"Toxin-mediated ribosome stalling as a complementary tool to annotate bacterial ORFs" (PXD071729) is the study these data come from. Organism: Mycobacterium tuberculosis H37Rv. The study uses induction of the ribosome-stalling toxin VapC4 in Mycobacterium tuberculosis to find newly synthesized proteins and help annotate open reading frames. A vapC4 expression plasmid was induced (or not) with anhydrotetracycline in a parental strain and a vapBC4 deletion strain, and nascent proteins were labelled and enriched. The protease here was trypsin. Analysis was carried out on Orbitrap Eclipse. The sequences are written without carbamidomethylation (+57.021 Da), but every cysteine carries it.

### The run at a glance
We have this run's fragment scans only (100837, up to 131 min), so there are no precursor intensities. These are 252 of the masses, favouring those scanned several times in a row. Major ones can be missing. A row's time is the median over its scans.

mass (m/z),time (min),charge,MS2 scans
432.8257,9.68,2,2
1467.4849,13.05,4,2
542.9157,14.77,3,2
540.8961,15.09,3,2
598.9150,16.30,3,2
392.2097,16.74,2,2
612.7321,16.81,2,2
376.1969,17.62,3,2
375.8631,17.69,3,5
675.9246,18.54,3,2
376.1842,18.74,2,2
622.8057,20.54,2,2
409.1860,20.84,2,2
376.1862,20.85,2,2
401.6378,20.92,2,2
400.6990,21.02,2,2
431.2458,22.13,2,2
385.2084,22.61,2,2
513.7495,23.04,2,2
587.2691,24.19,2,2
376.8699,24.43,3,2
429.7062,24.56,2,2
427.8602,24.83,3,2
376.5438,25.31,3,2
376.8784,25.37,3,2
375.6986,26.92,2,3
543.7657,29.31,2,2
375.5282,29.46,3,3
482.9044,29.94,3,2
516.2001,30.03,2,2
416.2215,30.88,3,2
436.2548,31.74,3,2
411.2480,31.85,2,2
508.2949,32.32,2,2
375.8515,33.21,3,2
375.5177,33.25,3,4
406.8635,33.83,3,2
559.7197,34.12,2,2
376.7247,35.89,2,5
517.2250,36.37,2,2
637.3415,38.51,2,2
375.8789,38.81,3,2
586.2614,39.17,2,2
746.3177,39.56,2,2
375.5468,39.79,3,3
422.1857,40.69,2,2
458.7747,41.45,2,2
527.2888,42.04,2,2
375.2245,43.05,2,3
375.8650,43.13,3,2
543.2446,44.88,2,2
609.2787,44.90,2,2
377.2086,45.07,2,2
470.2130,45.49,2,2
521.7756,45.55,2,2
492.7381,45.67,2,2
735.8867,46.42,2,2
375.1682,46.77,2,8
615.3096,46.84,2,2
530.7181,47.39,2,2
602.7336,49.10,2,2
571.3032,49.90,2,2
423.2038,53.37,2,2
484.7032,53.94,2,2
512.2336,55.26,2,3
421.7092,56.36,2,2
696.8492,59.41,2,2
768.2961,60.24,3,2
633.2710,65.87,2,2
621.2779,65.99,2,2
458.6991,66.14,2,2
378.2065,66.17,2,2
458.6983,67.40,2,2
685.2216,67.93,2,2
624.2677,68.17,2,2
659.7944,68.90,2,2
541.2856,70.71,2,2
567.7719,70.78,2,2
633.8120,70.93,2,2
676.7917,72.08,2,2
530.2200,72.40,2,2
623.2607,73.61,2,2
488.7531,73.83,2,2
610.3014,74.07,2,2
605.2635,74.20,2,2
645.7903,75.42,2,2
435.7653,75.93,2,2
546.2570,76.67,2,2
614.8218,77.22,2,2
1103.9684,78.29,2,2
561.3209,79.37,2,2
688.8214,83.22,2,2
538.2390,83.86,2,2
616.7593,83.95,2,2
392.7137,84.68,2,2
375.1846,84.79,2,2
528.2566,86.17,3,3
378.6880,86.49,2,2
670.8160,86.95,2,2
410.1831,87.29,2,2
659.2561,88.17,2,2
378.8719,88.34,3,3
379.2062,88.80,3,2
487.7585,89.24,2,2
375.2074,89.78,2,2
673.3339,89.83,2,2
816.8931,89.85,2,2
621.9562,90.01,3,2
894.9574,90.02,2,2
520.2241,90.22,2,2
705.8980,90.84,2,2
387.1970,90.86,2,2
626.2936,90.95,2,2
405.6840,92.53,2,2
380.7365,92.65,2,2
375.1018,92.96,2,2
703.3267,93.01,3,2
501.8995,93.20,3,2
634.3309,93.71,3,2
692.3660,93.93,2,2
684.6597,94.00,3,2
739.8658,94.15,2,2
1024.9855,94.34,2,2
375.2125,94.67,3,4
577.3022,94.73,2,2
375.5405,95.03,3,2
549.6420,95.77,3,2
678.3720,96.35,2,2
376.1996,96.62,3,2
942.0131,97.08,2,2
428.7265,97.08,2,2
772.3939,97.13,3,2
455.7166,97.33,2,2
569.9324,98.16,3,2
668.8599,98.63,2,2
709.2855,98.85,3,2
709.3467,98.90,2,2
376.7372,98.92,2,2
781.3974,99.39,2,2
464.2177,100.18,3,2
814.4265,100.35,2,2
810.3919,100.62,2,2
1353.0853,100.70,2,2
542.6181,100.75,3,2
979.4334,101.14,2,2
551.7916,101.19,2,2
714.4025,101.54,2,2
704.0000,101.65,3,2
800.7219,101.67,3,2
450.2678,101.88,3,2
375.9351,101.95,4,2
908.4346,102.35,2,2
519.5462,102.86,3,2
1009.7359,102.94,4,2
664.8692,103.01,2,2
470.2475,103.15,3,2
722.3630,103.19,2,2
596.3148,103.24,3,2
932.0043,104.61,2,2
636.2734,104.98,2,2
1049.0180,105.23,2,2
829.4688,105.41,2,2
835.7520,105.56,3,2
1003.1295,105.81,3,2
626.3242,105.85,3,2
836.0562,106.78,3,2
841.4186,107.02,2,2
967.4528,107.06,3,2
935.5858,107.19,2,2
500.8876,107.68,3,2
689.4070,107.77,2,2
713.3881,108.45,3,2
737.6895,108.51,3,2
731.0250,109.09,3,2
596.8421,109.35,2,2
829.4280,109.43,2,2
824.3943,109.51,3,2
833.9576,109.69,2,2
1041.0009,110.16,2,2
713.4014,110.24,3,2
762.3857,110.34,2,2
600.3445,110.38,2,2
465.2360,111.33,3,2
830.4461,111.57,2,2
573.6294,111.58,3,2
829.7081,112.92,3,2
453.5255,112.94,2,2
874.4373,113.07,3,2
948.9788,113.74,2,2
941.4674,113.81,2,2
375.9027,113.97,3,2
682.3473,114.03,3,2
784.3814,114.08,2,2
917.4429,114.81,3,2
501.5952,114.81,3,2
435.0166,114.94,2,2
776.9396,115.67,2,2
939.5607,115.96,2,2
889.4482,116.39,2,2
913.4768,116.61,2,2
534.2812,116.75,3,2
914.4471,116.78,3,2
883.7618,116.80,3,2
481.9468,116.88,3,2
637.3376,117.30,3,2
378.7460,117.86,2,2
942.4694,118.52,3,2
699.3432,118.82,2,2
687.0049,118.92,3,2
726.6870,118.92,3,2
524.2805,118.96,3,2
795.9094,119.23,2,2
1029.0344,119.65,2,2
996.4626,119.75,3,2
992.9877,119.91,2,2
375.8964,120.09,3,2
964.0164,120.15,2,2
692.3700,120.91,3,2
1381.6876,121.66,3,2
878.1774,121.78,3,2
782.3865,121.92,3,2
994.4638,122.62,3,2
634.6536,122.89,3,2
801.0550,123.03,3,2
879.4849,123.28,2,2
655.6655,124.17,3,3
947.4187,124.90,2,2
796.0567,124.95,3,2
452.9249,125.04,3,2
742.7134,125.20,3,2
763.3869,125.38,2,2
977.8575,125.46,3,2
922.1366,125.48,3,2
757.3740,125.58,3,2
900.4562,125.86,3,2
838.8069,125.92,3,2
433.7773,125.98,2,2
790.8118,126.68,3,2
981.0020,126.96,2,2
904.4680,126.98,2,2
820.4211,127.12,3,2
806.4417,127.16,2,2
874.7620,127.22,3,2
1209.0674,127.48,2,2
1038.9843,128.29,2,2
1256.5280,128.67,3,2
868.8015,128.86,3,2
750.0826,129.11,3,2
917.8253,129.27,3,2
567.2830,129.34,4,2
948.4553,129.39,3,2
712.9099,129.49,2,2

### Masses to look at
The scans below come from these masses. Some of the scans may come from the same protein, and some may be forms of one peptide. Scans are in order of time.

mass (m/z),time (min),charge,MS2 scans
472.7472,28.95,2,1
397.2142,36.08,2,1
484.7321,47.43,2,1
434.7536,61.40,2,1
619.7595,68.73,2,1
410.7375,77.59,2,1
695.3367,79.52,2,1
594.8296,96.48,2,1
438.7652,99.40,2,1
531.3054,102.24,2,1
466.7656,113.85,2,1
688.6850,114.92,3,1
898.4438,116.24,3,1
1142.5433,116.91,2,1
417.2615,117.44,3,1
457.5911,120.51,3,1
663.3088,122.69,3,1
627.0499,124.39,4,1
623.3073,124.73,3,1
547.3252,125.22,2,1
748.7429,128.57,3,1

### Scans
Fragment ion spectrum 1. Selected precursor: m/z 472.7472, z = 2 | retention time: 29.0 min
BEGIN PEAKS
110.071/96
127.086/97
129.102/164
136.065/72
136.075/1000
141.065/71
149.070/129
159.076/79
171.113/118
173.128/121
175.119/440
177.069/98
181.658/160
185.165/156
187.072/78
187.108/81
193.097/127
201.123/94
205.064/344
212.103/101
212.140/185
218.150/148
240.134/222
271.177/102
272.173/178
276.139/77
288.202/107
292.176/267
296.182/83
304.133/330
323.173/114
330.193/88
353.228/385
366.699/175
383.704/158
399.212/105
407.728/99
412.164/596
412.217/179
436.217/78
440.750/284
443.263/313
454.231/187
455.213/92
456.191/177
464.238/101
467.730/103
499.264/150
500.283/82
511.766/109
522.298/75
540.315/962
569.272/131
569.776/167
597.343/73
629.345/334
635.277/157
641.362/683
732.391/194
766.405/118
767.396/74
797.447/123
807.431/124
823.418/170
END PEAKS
Interpretation: M(+15.99)GVTPPQAK
Confidence in the match: secure, 99%
Other contenders: none
Protein: Chaperone MoxR1 (moxR1, Q79FN7)
Matched peaks: 129.10 [y1-H2O], 141.07 [b2-CH4SO], 177.07 [a2], 201.12 [y2-NH3], 205.06 [b2], 218.15 [y2], 240.13 [b3-CH4SO], 276.14 [a3], 304.13 [b3], 323.17 [int PPQ], 440.75 [precursor-CH4SO^2], 443.26 [y4], 464.24 [precursor-NH3^2], 540.32 [y5], 641.36 [y6], 797.45 [y8]

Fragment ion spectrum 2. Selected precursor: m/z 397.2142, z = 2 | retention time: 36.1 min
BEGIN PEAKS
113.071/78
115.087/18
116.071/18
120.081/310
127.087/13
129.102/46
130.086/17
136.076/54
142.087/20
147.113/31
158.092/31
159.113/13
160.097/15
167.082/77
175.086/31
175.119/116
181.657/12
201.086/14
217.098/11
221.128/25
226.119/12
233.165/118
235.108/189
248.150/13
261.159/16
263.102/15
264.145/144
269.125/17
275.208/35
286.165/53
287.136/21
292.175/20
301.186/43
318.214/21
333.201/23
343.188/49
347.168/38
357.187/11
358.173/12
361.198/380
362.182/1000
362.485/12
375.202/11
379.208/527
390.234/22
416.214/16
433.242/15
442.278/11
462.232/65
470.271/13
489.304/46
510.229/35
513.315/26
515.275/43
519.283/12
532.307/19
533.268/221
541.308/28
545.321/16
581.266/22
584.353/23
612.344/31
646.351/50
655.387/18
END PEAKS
Interpretation: FLASAER
Confidence in the match: secure, 99%
Other contenders: none
Protein: Probable acyl-CoA dehydrogenase FadE31 (fadE31, I6YGH7)
Matched peaks: 120.08 [imm. F], 158.09 [y1-NH3], 175.12 [y1], 233.17 [a2], 261.16 [b2], 287.14 [y2-NH3], 357.19 [y3-H2O], 358.17 [y3-NH3], 375.20 [y3], 462.23 [y4], 533.27 [y5], 646.35 [y6]
Further peaks fit a co-eluting peptide: ARELAAAYGDR (3+), giving 347.17 [y3], 470.27 [b4], 510.23 [y4], 541.31 [b5], 581.27 [y5], 612.34 [b6]

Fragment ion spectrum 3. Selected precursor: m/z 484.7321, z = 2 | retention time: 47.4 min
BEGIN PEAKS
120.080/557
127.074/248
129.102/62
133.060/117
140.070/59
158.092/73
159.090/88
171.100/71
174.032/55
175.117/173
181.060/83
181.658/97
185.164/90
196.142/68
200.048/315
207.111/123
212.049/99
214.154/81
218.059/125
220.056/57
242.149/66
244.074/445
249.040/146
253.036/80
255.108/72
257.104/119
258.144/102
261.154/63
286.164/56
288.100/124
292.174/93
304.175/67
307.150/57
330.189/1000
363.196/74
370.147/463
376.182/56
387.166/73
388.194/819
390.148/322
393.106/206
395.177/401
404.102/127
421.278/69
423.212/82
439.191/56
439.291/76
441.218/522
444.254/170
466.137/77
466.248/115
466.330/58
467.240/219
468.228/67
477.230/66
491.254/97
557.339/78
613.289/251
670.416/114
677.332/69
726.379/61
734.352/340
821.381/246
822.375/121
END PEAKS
Interpretation: FSGWQSTR
Confidence in the match: secure, 99%
Other contenders: none
Protein: Glutamate--cysteine ligase EgtA (egtA, P9WPK7)
Matched peaks: 120.08 [imm. F], 158.09 [y1-NH3], 159.09 [imm. W], 175.12 [y1], 207.11 [a2], 363.20 [y3], 491.25 [y4], 677.33 [y5], 734.35 [y6], 821.38 [y7]

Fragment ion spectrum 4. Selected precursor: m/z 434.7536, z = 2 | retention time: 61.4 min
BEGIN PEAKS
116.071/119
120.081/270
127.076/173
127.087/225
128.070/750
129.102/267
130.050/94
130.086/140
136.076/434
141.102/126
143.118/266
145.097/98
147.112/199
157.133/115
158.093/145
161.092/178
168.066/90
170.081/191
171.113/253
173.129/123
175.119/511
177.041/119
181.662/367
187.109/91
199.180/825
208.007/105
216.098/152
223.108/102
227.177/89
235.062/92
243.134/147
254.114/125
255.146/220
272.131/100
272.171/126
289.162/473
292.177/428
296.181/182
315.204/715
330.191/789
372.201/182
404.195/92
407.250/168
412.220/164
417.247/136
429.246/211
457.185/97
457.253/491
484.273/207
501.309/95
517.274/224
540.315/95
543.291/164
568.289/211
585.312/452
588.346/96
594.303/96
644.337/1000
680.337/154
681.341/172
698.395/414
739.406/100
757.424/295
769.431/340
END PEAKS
Interpretation: VALQANPR
Confidence in the match: secure, 99%
Other contenders: none
Protein: HTH-type transcriptional regulator Rv3575c (Rv3575c, P96857)
Matched peaks: 143.12 [a2], 158.09 [y1-NH3], 171.11 [b2], 175.12 [y1], 255.15 [y2-NH3], 272.17 [y2], 457.25 [y4], 568.29 [y5-NH3], 585.31 [y5], 698.40 [y6], 769.43 [y7]

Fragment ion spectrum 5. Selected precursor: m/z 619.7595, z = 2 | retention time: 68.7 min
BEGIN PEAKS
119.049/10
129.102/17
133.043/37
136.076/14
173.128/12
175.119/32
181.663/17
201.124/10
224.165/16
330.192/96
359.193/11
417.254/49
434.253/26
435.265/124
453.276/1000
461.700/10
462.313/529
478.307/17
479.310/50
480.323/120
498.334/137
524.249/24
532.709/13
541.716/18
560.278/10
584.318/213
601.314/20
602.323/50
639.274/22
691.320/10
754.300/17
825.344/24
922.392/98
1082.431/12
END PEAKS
Interpretation: GVCPADDFSDR
Confidence in the match: probable, 90%
Other contenders: none
Protein: Glutamate--cysteine ligase EgtA (egtA, P9WPK7)
Matched peaks: 129.10 [a2], 133.04 [imm. C(cam)], 175.12 [y1], 461.70 [y8^2], 524.25 [y4], 532.71 [y9-H2O^2], 541.72 [y9^2], 639.27 [y5], 754.30 [y6], 825.34 [y7], 922.39 [y8], 1082.43 [y9]

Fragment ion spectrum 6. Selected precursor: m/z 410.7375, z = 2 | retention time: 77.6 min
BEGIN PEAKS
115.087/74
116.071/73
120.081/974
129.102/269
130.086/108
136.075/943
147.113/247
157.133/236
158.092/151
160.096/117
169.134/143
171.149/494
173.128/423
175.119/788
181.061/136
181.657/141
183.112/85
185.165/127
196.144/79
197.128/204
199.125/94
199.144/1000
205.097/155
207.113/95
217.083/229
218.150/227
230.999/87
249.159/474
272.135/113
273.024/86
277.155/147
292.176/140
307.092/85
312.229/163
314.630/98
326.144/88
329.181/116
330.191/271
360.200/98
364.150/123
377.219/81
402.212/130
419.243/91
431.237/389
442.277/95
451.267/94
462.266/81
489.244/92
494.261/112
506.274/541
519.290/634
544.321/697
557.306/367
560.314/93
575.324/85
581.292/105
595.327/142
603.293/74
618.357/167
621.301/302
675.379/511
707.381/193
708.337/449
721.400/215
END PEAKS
Interpretation: LYLAANR
Confidence in the match: secure, 98%
Other contenders: none
Protein: Glutamate--cysteine ligase EgtA (egtA, P9WPK7)
Matched peaks: 136.08 [imm. Y], 158.09 [y1-NH3], 175.12 [y1], 249.16 [a2], 272.14 [y2-NH3], 277.16 [b2], 360.20 [y3], 431.24 [y4], 544.32 [y5], 707.38 [y6]

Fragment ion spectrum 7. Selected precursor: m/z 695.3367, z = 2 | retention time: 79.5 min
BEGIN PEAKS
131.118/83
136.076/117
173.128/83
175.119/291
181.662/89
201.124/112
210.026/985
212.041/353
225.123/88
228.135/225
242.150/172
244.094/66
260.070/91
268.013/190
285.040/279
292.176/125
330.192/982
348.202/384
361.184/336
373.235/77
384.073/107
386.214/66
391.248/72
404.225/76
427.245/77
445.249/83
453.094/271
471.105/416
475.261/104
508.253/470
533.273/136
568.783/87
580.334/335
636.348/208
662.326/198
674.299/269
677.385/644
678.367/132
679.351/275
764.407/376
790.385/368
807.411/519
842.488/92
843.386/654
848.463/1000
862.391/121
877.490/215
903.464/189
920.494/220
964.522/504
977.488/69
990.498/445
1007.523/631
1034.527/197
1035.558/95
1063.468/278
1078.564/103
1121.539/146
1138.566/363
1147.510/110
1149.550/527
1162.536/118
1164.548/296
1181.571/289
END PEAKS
Interpretation: INVGYPSPEEER
Confidence in the match: probable, 90%
Other contenders: none
Protein: Chaperone MoxR1 (moxR1, Q79FN7)
Matched peaks: 136.08 [imm. Y], 175.12 [y1], 228.14 [b2], 843.39 [y7], 1063.47 [y9], 1162.54 [y10]

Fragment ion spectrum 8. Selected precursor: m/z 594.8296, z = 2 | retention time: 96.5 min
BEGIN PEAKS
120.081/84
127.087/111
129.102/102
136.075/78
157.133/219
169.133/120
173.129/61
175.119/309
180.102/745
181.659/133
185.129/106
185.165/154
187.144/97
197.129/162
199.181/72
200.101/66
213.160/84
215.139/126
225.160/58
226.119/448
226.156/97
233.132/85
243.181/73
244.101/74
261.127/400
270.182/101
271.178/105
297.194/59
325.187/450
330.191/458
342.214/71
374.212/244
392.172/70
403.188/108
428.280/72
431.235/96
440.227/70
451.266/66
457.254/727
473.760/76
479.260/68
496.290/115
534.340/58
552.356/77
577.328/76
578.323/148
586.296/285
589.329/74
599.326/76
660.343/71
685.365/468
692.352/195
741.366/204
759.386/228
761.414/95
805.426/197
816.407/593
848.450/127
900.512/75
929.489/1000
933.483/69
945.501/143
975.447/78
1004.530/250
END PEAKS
Interpretation: AIAQLNFANAR
Confidence in the match: probable, 90%
Other contenders: none
Protein: Possible lipid carrier protein or keto acyl-CoA thiolase (Rv0914c, I6XWJ8)
Matched peaks: 120.08 [imm. F], 157.13 [a2], 175.12 [y1], 185.13 [b2], 431.24 [y4], 692.35 [y6], 805.43 [y7], 933.48 [y8], 1004.53 [y9]
Further peaks fit a co-eluting peptide: LM(+15.99)LMVEPGAGR (2+), giving 261.13 [b2], 374.21 [b3], 457.25 [y5], 586.30 [y6], 685.37 [y7], 816.41 [y8], 929.49 [y9]

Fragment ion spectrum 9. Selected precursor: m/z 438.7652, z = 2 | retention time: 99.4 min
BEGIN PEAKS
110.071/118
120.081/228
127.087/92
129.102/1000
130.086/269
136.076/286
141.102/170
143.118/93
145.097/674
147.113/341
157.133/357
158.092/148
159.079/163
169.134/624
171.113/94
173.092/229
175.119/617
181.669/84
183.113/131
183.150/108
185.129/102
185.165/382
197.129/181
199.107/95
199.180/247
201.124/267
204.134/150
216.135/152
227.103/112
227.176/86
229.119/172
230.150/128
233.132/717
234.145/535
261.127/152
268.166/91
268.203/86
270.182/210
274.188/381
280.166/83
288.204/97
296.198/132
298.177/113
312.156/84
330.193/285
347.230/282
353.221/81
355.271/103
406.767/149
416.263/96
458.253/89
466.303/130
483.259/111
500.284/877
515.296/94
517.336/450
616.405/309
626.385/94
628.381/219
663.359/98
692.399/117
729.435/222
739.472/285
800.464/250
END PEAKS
Interpretation: M(+15.99)LVGLLSK
Confidence in the match: secure, 99%
Other contenders: none
Protein: Chaperone MoxR1 (moxR1, Q79FN7)
Matched peaks: 129.10 [y1-H2O], 130.09 [y1-NH3], 147.11 [y1], 197.13 [b2-CH4SO], 216.14 [y2-H2O], 233.13 [a2], 234.15 [y2], 261.13 [b2], 270.18 [int LVG], 296.20 [b3-CH4SO], 347.23 [y3], 353.22 [b4-CH4SO], 406.77 [precursor-CH4SO^2], 466.30 [b5-CH4SO], 517.34 [y5], 616.41 [y6]

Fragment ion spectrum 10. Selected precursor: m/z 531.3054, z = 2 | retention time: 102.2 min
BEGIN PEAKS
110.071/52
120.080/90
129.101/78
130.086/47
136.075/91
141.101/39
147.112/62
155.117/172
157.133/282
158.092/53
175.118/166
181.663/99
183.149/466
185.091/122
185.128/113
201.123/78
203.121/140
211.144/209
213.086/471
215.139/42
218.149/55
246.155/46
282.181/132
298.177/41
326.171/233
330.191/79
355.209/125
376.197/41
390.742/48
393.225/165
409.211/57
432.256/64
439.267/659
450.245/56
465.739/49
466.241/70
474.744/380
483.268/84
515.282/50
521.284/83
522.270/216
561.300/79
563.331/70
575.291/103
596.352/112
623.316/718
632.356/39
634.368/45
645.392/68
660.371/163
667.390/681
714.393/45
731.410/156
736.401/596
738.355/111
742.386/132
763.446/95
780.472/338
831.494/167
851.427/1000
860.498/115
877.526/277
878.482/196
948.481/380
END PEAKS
Interpretation: VMSVSQLIGK
Confidence in the match: probable, 90%
Other contenders: none
Protein: Uncharacterized HIT-like protein Rv0759c (Rv0759c, P9WML3)
Matched peaks: 129.10 [y1-H2O], 130.09 [y1-NH3], 147.11 [y1], 203.12 [a2], 645.39 [y6], 831.49 [y8]
Further peaks fit a co-eluting peptide: LPDITEFAR (2+), giving 175.12 [y1], 211.14 [b2], 246.16 [y2], 326.17 [b3], 393.23 [y3], 522.27 [y4], 623.32 [y5], 736.40 [y6], 851.43 [y7], 948.48 [y8]

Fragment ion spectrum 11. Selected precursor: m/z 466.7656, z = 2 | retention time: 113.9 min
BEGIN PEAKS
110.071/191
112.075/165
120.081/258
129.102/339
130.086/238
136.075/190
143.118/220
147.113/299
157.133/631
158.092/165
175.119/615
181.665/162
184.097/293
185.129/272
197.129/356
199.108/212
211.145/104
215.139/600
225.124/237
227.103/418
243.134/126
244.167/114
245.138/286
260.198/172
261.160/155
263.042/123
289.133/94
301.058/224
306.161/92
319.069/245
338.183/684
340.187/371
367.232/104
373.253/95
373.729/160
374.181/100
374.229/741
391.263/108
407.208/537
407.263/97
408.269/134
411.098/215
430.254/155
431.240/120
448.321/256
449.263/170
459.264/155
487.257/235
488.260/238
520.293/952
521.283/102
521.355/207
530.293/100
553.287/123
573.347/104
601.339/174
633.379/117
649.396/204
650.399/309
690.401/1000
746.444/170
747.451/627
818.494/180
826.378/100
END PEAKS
Interpretation: ELGLLTMR
Confidence in the match: secure, 99%
Other contenders: none
Protein: HTH-type transcriptional regulator Rv3575c (Rv3575c, P96857)
Matched peaks: 158.09 [y1-NH3], 175.12 [y1], 215.14 [a2], 225.12 [b2-H2O], 243.13 [b2], 289.13 [y2-NH3], 306.16 [y2], 407.21 [y3], 459.26 [int LLTM], 520.29 [y4], 633.38 [y5], 690.40 [y6]

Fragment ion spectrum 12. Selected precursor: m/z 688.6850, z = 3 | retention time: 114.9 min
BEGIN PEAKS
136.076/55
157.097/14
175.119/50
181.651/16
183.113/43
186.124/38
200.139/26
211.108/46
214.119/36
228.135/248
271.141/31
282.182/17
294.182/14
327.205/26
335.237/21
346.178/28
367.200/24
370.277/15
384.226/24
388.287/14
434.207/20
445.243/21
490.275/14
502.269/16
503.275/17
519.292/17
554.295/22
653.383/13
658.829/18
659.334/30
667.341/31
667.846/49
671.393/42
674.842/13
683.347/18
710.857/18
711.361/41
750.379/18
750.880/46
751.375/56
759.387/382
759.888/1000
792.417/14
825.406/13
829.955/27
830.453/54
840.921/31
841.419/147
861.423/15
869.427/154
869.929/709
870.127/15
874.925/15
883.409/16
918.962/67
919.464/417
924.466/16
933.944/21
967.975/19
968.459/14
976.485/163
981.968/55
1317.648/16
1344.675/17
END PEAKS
Interpretation: INVGYPSPEEEREIIYR
Confidence in the match: secure, 99%
Other contenders: none
Protein: Chaperone MoxR1 (moxR1, Q79FN7)
Matched peaks: 136.08 [imm. Y], 175.12 [y1], 200.14 [a2], 211.11 [b2-NH3], 228.14 [b2], 271.14 [int NVG], 327.21 [b3], 367.20 [b4-NH3], 384.23 [b4], 434.21 [int NVGY], 554.30 [y8^2], 658.83 [y10-NH3^2], 667.34 [y10^2], 667.85 [y10^2+i], 710.86 [y11^2], 750.38 [y12-H2O^2], 750.88 [y12-NH3^2], 751.38 [y12-NH3^2+i], 759.39 [y12^2], 840.92 [y13^2], 869.43 [y14^2], 918.96 [y15^2]

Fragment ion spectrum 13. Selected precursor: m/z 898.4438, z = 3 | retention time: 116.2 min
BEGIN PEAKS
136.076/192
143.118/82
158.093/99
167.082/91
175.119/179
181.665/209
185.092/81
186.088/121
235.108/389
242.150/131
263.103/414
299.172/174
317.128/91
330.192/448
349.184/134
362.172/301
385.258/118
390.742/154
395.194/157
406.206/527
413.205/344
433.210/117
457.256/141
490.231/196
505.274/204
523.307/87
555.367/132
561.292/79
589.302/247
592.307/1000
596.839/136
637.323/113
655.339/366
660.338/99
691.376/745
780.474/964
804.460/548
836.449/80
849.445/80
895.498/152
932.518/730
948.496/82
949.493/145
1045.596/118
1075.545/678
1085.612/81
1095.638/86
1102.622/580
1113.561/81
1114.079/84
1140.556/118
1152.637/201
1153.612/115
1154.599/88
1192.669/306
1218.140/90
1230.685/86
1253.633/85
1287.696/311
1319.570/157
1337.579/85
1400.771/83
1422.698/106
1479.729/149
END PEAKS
Interpretation: DFVAGVAQSCEELGQGLQLVSVGSSR
Confidence in the match: secure, 99%
Other contenders: none
Protein: HTH-type transcriptional regulator Rv3575c (Rv3575c, P96857)
Matched peaks: 158.09 [y1-NH3], 175.12 [y1], 186.09 [int GQ], 235.11 [a2], 242.15 [int LQ], 263.10 [b2], 299.17 [int VAQ], 349.18 [y3], 362.17 [b3], 406.21 [y4], 433.21 [b4], 490.23 [b5], 505.27 [y5], 523.31 [y10^2], 589.30 [b6], 592.31 [y6], 660.34 [b7], 691.38 [y7], 804.46 [y8], 932.52 [y9], 1045.60 [y10], 1102.62 [y11], 1230.69 [y12], 1287.70 [y13]

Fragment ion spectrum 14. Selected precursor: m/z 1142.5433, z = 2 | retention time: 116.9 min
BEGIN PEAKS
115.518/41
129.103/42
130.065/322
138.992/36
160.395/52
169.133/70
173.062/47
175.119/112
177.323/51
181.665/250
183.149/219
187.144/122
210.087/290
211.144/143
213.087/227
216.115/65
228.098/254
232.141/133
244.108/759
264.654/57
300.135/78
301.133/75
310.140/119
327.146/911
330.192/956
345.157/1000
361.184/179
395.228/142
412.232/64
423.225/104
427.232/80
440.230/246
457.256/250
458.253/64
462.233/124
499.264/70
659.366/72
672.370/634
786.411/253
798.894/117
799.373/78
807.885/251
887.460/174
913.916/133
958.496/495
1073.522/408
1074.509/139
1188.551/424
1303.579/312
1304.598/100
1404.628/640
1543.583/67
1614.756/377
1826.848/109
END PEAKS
Interpretation: GWTIPDPITDDDATNPLTEGR
Confidence in the match: secure, 99%
Other contenders: none
Protein: Possible lipid carrier protein or keto acyl-CoA thiolase (Rv0914c, I6XWJ8)
Matched peaks: 175.12 [y1], 183.15 [int IP-CO], 211.14 [int IP], 213.09 [int PD], 216.12 [a2], 232.14 [y2], 244.11 [b2], 310.14 [int PDP], 327.15 [b3-H2O], 345.16 [b3], 361.18 [y3], 423.23 [int IPDP], 440.23 [b4-H2O], 462.23 [y4], 672.37 [y6], 786.41 [y7], 799.37 [y15-NH3^2], 807.89 [y15^2], 887.46 [y8], 958.50 [y9], 1073.52 [y10], 1188.55 [y11], 1303.58 [y12], 1404.63 [y13], 1614.76 [y15], 1826.85 [y17]

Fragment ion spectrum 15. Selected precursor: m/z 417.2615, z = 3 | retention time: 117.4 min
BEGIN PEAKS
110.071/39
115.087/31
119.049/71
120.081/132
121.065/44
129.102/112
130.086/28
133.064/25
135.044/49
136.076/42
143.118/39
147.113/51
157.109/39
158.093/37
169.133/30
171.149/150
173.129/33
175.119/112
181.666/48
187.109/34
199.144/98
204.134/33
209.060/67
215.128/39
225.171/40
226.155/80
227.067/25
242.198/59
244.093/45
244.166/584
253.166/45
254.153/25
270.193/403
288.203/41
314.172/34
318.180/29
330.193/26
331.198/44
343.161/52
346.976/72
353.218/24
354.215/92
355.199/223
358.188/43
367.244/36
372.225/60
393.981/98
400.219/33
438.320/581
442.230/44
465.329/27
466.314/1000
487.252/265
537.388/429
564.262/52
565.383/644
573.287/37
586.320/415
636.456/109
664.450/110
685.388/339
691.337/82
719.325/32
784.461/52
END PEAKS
Interpretation: RLPVVVVDQPK
Confidence in the match: secure, 99%
Other contenders: none
Protein: HTH-type transcriptional regulator Rv3575c (Rv3575c, P96857)
Matched peaks: 129.10 [y1-H2O], 130.09 [y1-NH3], 147.11 [y1], 171.15 [int VV-CO], 175.12 [b3-H2O^2], 199.14 [int VV], 226.16 [y2-H2O], 242.20 [a2], 244.09 [int DQ], 244.17 [y2], 253.17 [b2-NH3], 270.19 [b2], 314.17 [int VVD], 343.16 [int VDQ], 354.22 [y3-H2O], 355.20 [y3-NH3], 367.24 [b3], 372.23 [y3], 438.32 [a4], 442.23 [int VVDQ], 466.31 [b4], 487.25 [y4], 537.39 [a5], 565.38 [b5], 586.32 [y5], 636.46 [a6], 664.45 [b6], 685.39 [y6], 784.46 [y7]

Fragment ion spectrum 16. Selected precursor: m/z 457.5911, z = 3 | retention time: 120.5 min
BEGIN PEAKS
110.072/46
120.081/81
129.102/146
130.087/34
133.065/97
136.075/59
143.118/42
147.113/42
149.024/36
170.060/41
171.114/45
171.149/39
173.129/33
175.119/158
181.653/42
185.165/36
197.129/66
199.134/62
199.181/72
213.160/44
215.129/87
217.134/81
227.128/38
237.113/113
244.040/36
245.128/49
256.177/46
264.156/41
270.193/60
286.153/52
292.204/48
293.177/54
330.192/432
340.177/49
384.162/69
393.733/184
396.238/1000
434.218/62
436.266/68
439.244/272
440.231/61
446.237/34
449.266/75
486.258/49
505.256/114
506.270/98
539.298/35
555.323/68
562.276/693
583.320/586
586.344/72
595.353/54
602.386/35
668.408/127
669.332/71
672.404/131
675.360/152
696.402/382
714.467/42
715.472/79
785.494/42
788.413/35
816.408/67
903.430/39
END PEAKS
Interpretation: RVPTELIGAMQR
Confidence in the match: secure, 99%
Other contenders: none
Protein: Glutamate--cysteine ligase EgtA (egtA, P9WPK7)
Matched peaks: 143.12 [int IG-CO], 171.11 [int IG], 175.12 [y1], 197.13 [int VP], 256.18 [b2], 286.15 [y2-NH3], 396.24 [b7-H2O^2], 434.22 [y3], 436.27 [b4-H2O], 505.26 [y4], 555.32 [a5], 562.28 [y5], 583.32 [b5], 668.41 [a6], 675.36 [y6], 696.40 [b6]

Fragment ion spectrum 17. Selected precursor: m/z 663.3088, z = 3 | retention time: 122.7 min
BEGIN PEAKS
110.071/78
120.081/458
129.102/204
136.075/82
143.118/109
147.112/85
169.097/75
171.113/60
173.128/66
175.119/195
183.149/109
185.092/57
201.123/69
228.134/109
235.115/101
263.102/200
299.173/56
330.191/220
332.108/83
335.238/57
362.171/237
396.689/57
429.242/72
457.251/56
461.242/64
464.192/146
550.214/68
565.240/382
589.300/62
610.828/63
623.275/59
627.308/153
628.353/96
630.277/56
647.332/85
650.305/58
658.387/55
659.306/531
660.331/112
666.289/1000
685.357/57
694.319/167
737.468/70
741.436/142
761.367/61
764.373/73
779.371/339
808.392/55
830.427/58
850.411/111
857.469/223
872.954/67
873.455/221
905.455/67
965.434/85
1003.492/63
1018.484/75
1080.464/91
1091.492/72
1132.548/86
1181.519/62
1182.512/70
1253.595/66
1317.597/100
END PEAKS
Interpretation: FDVVQAFTDDALTTCER
Confidence in the match: secure, 99%
Other contenders: none
Protein: Conserved serine rich protein (Rv0991c, O05574)
Matched peaks: 120.08 [imm. F], 175.12 [y1], 228.13 [int VQ], 263.10 [b2], 299.17 [int VQA], 332.11 [int TDD], 362.17 [b3], 461.24 [b4], 464.19 [y3], 565.24 [y4], 589.30 [b5], 660.33 [b6], 666.29 [y5], 761.37 [y6-H2O], 779.37 [y6], 850.41 [y7], 965.43 [y8], 1080.46 [y9], 1181.52 [y10], 1182.51 [y10+i]

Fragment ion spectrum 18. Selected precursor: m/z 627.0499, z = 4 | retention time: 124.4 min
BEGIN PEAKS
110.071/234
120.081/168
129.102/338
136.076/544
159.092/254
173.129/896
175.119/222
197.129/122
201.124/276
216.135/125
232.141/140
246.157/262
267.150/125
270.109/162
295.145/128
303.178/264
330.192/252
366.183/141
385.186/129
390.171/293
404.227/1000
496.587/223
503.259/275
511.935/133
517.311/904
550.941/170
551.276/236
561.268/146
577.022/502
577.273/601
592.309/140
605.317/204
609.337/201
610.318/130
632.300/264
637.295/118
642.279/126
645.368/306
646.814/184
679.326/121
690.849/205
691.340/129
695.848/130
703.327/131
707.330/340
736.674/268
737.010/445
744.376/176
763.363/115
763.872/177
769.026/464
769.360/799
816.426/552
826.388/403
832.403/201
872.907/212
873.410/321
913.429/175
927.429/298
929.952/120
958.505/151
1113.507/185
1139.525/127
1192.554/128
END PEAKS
Interpretation: TVPGDTAAEHLSAAAWTGHEGAEAR
Confidence in the match: secure, 99%
Other contenders: none
Protein: Possible lipid carrier protein or keto acyl-CoA thiolase (Rv0914c, I6XWJ8)
Matched peaks: 110.07 [imm. H], 159.09 [imm. W], 173.13 [a2], 175.12 [y1], 201.12 [b2], 246.16 [y2], 270.11 [int PGD], 385.19 [y7^2], 503.26 [y5], 577.02 [y23^4], 577.27 [y23^4+i], 632.30 [y6], 679.33 [y20^3], 707.33 [y14^2], 736.67 [y22^3], 737.01 [y22^3+i], 763.87 [y15^2], 769.03 [y23^3], 769.36 [y7], 826.39 [y8], 832.40 [y16^2], 927.43 [y9], 1113.51 [y10]
Further peaks fit a co-eluting peptide: SKAEAESLYQSKYEELQITAGR (4+), giving 216.14 [b2], 232.14 [y2], 303.18 [y3], 404.23 [y4], 517.31 [y5], 645.37 [y6], 703.33 [b7]

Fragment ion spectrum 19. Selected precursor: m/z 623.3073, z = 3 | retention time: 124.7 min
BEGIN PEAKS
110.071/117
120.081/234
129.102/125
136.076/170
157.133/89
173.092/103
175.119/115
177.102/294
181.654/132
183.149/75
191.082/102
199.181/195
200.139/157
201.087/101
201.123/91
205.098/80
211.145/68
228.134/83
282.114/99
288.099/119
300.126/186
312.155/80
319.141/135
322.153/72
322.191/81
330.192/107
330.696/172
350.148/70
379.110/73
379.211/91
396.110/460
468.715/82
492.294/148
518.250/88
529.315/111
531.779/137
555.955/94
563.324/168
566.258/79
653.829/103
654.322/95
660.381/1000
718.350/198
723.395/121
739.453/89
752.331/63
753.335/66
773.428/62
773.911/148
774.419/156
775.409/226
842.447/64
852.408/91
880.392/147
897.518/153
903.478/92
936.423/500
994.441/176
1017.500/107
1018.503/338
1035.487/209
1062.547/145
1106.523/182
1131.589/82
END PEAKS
Interpretation: AEIDHWQNVDPALFGR
Confidence in the match: secure, 99%
Other contenders: none
Protein: Uncharacterized HIT-like protein Rv0759c (Rv0759c, P9WML3)
Matched peaks: 110.07 [imm. H], 120.08 [imm. F], 173.09 [a2], 175.12 [y1], 201.09 [b2], 312.16 [int VDP], 330.70 [y6^2], 379.21 [y3], 492.29 [y4], 563.32 [y5], 566.26 [b5], 660.38 [y6], 752.33 [b6], 775.41 [y7], 880.39 [b7], 994.44 [b8]

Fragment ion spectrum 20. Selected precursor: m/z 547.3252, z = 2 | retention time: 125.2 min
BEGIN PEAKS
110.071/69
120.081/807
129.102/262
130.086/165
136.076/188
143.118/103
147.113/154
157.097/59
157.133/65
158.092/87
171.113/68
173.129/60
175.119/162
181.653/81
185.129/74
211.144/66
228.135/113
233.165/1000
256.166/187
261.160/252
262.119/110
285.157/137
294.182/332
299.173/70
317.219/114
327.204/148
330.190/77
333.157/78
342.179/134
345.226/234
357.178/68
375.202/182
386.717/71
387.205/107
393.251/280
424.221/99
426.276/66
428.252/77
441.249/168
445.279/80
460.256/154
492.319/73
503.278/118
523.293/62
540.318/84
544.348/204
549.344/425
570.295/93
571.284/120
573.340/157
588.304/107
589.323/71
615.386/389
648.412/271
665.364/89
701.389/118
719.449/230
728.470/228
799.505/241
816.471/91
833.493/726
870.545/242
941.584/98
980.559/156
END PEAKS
Interpretation: LFNAVGVVFK
Confidence in the match: secure, 99%
Other contenders: none
Protein: Conserved serine rich protein (Rv0991c, O05574)
Matched peaks: 120.08 [imm. F], 129.10 [y1-H2O], 130.09 [y1-NH3], 143.12 [int AV-CO], 147.11 [y1], 157.10 [int VG], 171.11 [int AV], 228.14 [int AVG], 233.17 [a2], 256.17 [int VGV], 261.16 [b2], 262.12 [int FN], 285.16 [int NAV], 294.18 [y2], 327.20 [int AVGV], 333.16 [int FNA], 342.18 [int NAVG], 375.20 [b3], 393.25 [y3], 492.32 [y4], 549.34 [y5], 648.41 [y6], 719.45 [y7], 816.47 [y8-NH3], 833.49 [y8], 980.56 [y9]
Further peaks fit a co-eluting peptide: TTTAVNIAAALAVQGLK (3+), giving 317.22 [y3], 445.28 [y4], 544.35 [y5], 588.30 [b6], 615.39 [y6], 701.39 [b7], 728.47 [y7], 799.51 [y8], 870.55 [y9], 941.58 [y10]

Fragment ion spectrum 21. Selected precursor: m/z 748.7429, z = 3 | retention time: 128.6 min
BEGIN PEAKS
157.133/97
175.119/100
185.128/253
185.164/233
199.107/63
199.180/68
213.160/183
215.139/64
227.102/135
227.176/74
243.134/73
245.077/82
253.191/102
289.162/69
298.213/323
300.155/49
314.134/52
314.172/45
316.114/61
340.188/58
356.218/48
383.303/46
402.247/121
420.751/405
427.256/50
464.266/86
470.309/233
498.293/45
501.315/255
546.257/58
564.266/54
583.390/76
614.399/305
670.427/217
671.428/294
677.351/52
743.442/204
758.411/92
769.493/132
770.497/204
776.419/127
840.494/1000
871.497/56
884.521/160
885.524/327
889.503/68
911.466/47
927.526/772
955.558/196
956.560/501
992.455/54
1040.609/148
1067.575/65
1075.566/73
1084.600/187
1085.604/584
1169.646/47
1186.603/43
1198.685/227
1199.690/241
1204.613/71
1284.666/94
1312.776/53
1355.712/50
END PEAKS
Interpretation: LVLTYDALADEISPEIVINR
Confidence in the match: secure, 99%
Other contenders: none
Protein: Chaperone MoxR1 (moxR1, Q79FN7)
Matched peaks: 175.12 [y1], 185.16 [a2], 199.11 [int PE-CO], 213.16 [b2], 215.14 [int LT], 227.10 [int PE], 243.13 [int EI], 245.08 [int DE], 289.16 [y2], 300.16 [int DAL], 314.13 [int SPE], 316.11 [int ADE], 340.19 [int PEI], 402.25 [y3], 420.75 [y7^2], 464.27 [y8^2], 501.32 [y4], 614.40 [y5], 743.44 [y6], 758.41 [b7-H2O], 776.42 [b7], 840.49 [y7], 871.50 [b8-H2O], 889.50 [b8], 927.53 [y8], 1040.61 [y9], 1075.57 [b10], 1169.65 [y10], 1186.60 [b11-H2O], 1204.61 [b11], 1284.67 [y11], 1355.71 [y12]
Further peaks fit a co-eluting peptide: LALLEADVSLPVVR (2+), giving 185.13 [b2], 298.21 [b3], 470.31 [y4], 583.39 [y5], 670.43 [y6], 769.49 [y7], 884.52 [y8], 955.56 [y9], 1084.60 [y10]

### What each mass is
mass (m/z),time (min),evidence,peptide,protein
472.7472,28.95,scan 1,M(+15.99)GVTPPQAK,moxR1
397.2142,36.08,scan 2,FLASAER,fadE31
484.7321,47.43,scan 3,FSGWQSTR,egtA
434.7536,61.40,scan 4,VALQANPR,Rv3575c
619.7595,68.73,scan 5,GVCPADDFSDR,egtA
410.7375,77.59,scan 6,LYLAANR,egtA
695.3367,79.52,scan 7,INVGYPSPEEER,moxR1
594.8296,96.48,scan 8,AIAQLNFANAR,Possible lipid carrier protein or keto acyl-CoA thiolase (I6XWJ8)
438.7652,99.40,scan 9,M(+15.99)LVGLLSK,moxR1
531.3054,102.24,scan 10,VMSVSQLIGK,Rv0759c
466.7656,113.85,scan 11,ELGLLTMR,Rv3575c
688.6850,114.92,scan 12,INVGYPSPEEEREIIYR,moxR1
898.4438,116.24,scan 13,DFVAGVAQSCEELGQGLQLVSVGSSR,Rv3575c
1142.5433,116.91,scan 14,GWTIPDPITDDDATNPLTEGR,Possible lipid carrier protein or keto acyl-CoA thiolase (I6XWJ8)
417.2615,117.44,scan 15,RLPVVVVDQPK,Rv3575c
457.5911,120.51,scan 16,RVPTELIGAMQR,egtA
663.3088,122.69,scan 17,FDVVQAFTDDALTTCER,Conserved serine rich protein (O05574)
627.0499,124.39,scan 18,TVPGDTAAEHLSAAAWTGHEGAEAR,Possible lipid carrier protein or keto acyl-CoA thiolase (I6XWJ8)
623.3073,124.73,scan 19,AEIDHWQNVDPALFGR,Rv0759c
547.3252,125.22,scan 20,LFNAVGVVFK,Conserved serine rich protein (O05574)
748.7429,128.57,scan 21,LVLTYDALADEISPEIVINR,moxR1

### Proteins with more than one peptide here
- Scans 1, 7, 9, 12 and 21: 5 peptides of Chaperone MoxR1 (moxR1, Q79FN7). These scans cover residues 64-71, 205-230 and 325-344 of its 377 residues.
- Scans 3, 5, 6 and 16: 4 peptides of Glutamate--cysteine ligase EgtA (egtA, P9WPK7). These scans cover residues 214-221, 371-377, 385-396 and 404-414 of its 432 residues.
- Scans 4, 11, 13 and 15: 4 peptides of HTH-type transcriptional regulator Rv3575c (Rv3575c, P96857). These scans cover residues 89-114, 150-160, 190-197 and 260-267 of its 359 residues.
- Scans 8, 14 and 18: 3 peptides of Possible lipid carrier protein or keto acyl-CoA thiolase (Rv0914c, I6XWJ8). These scans cover residues 125-149, 176-186 and 195-215 of its 412 residues.
- Scans 10 and 19: 2 peptides of Uncharacterized HIT-like protein Rv0759c (Rv0759c, P9WML3). These scans cover residues 43-68 of its 133 residues.
- Scans 17 and 20: 2 peptides of Conserved serine rich protein (Rv0991c, O05574). These scans cover residues 15-31 and 39-48 of its 110 residues.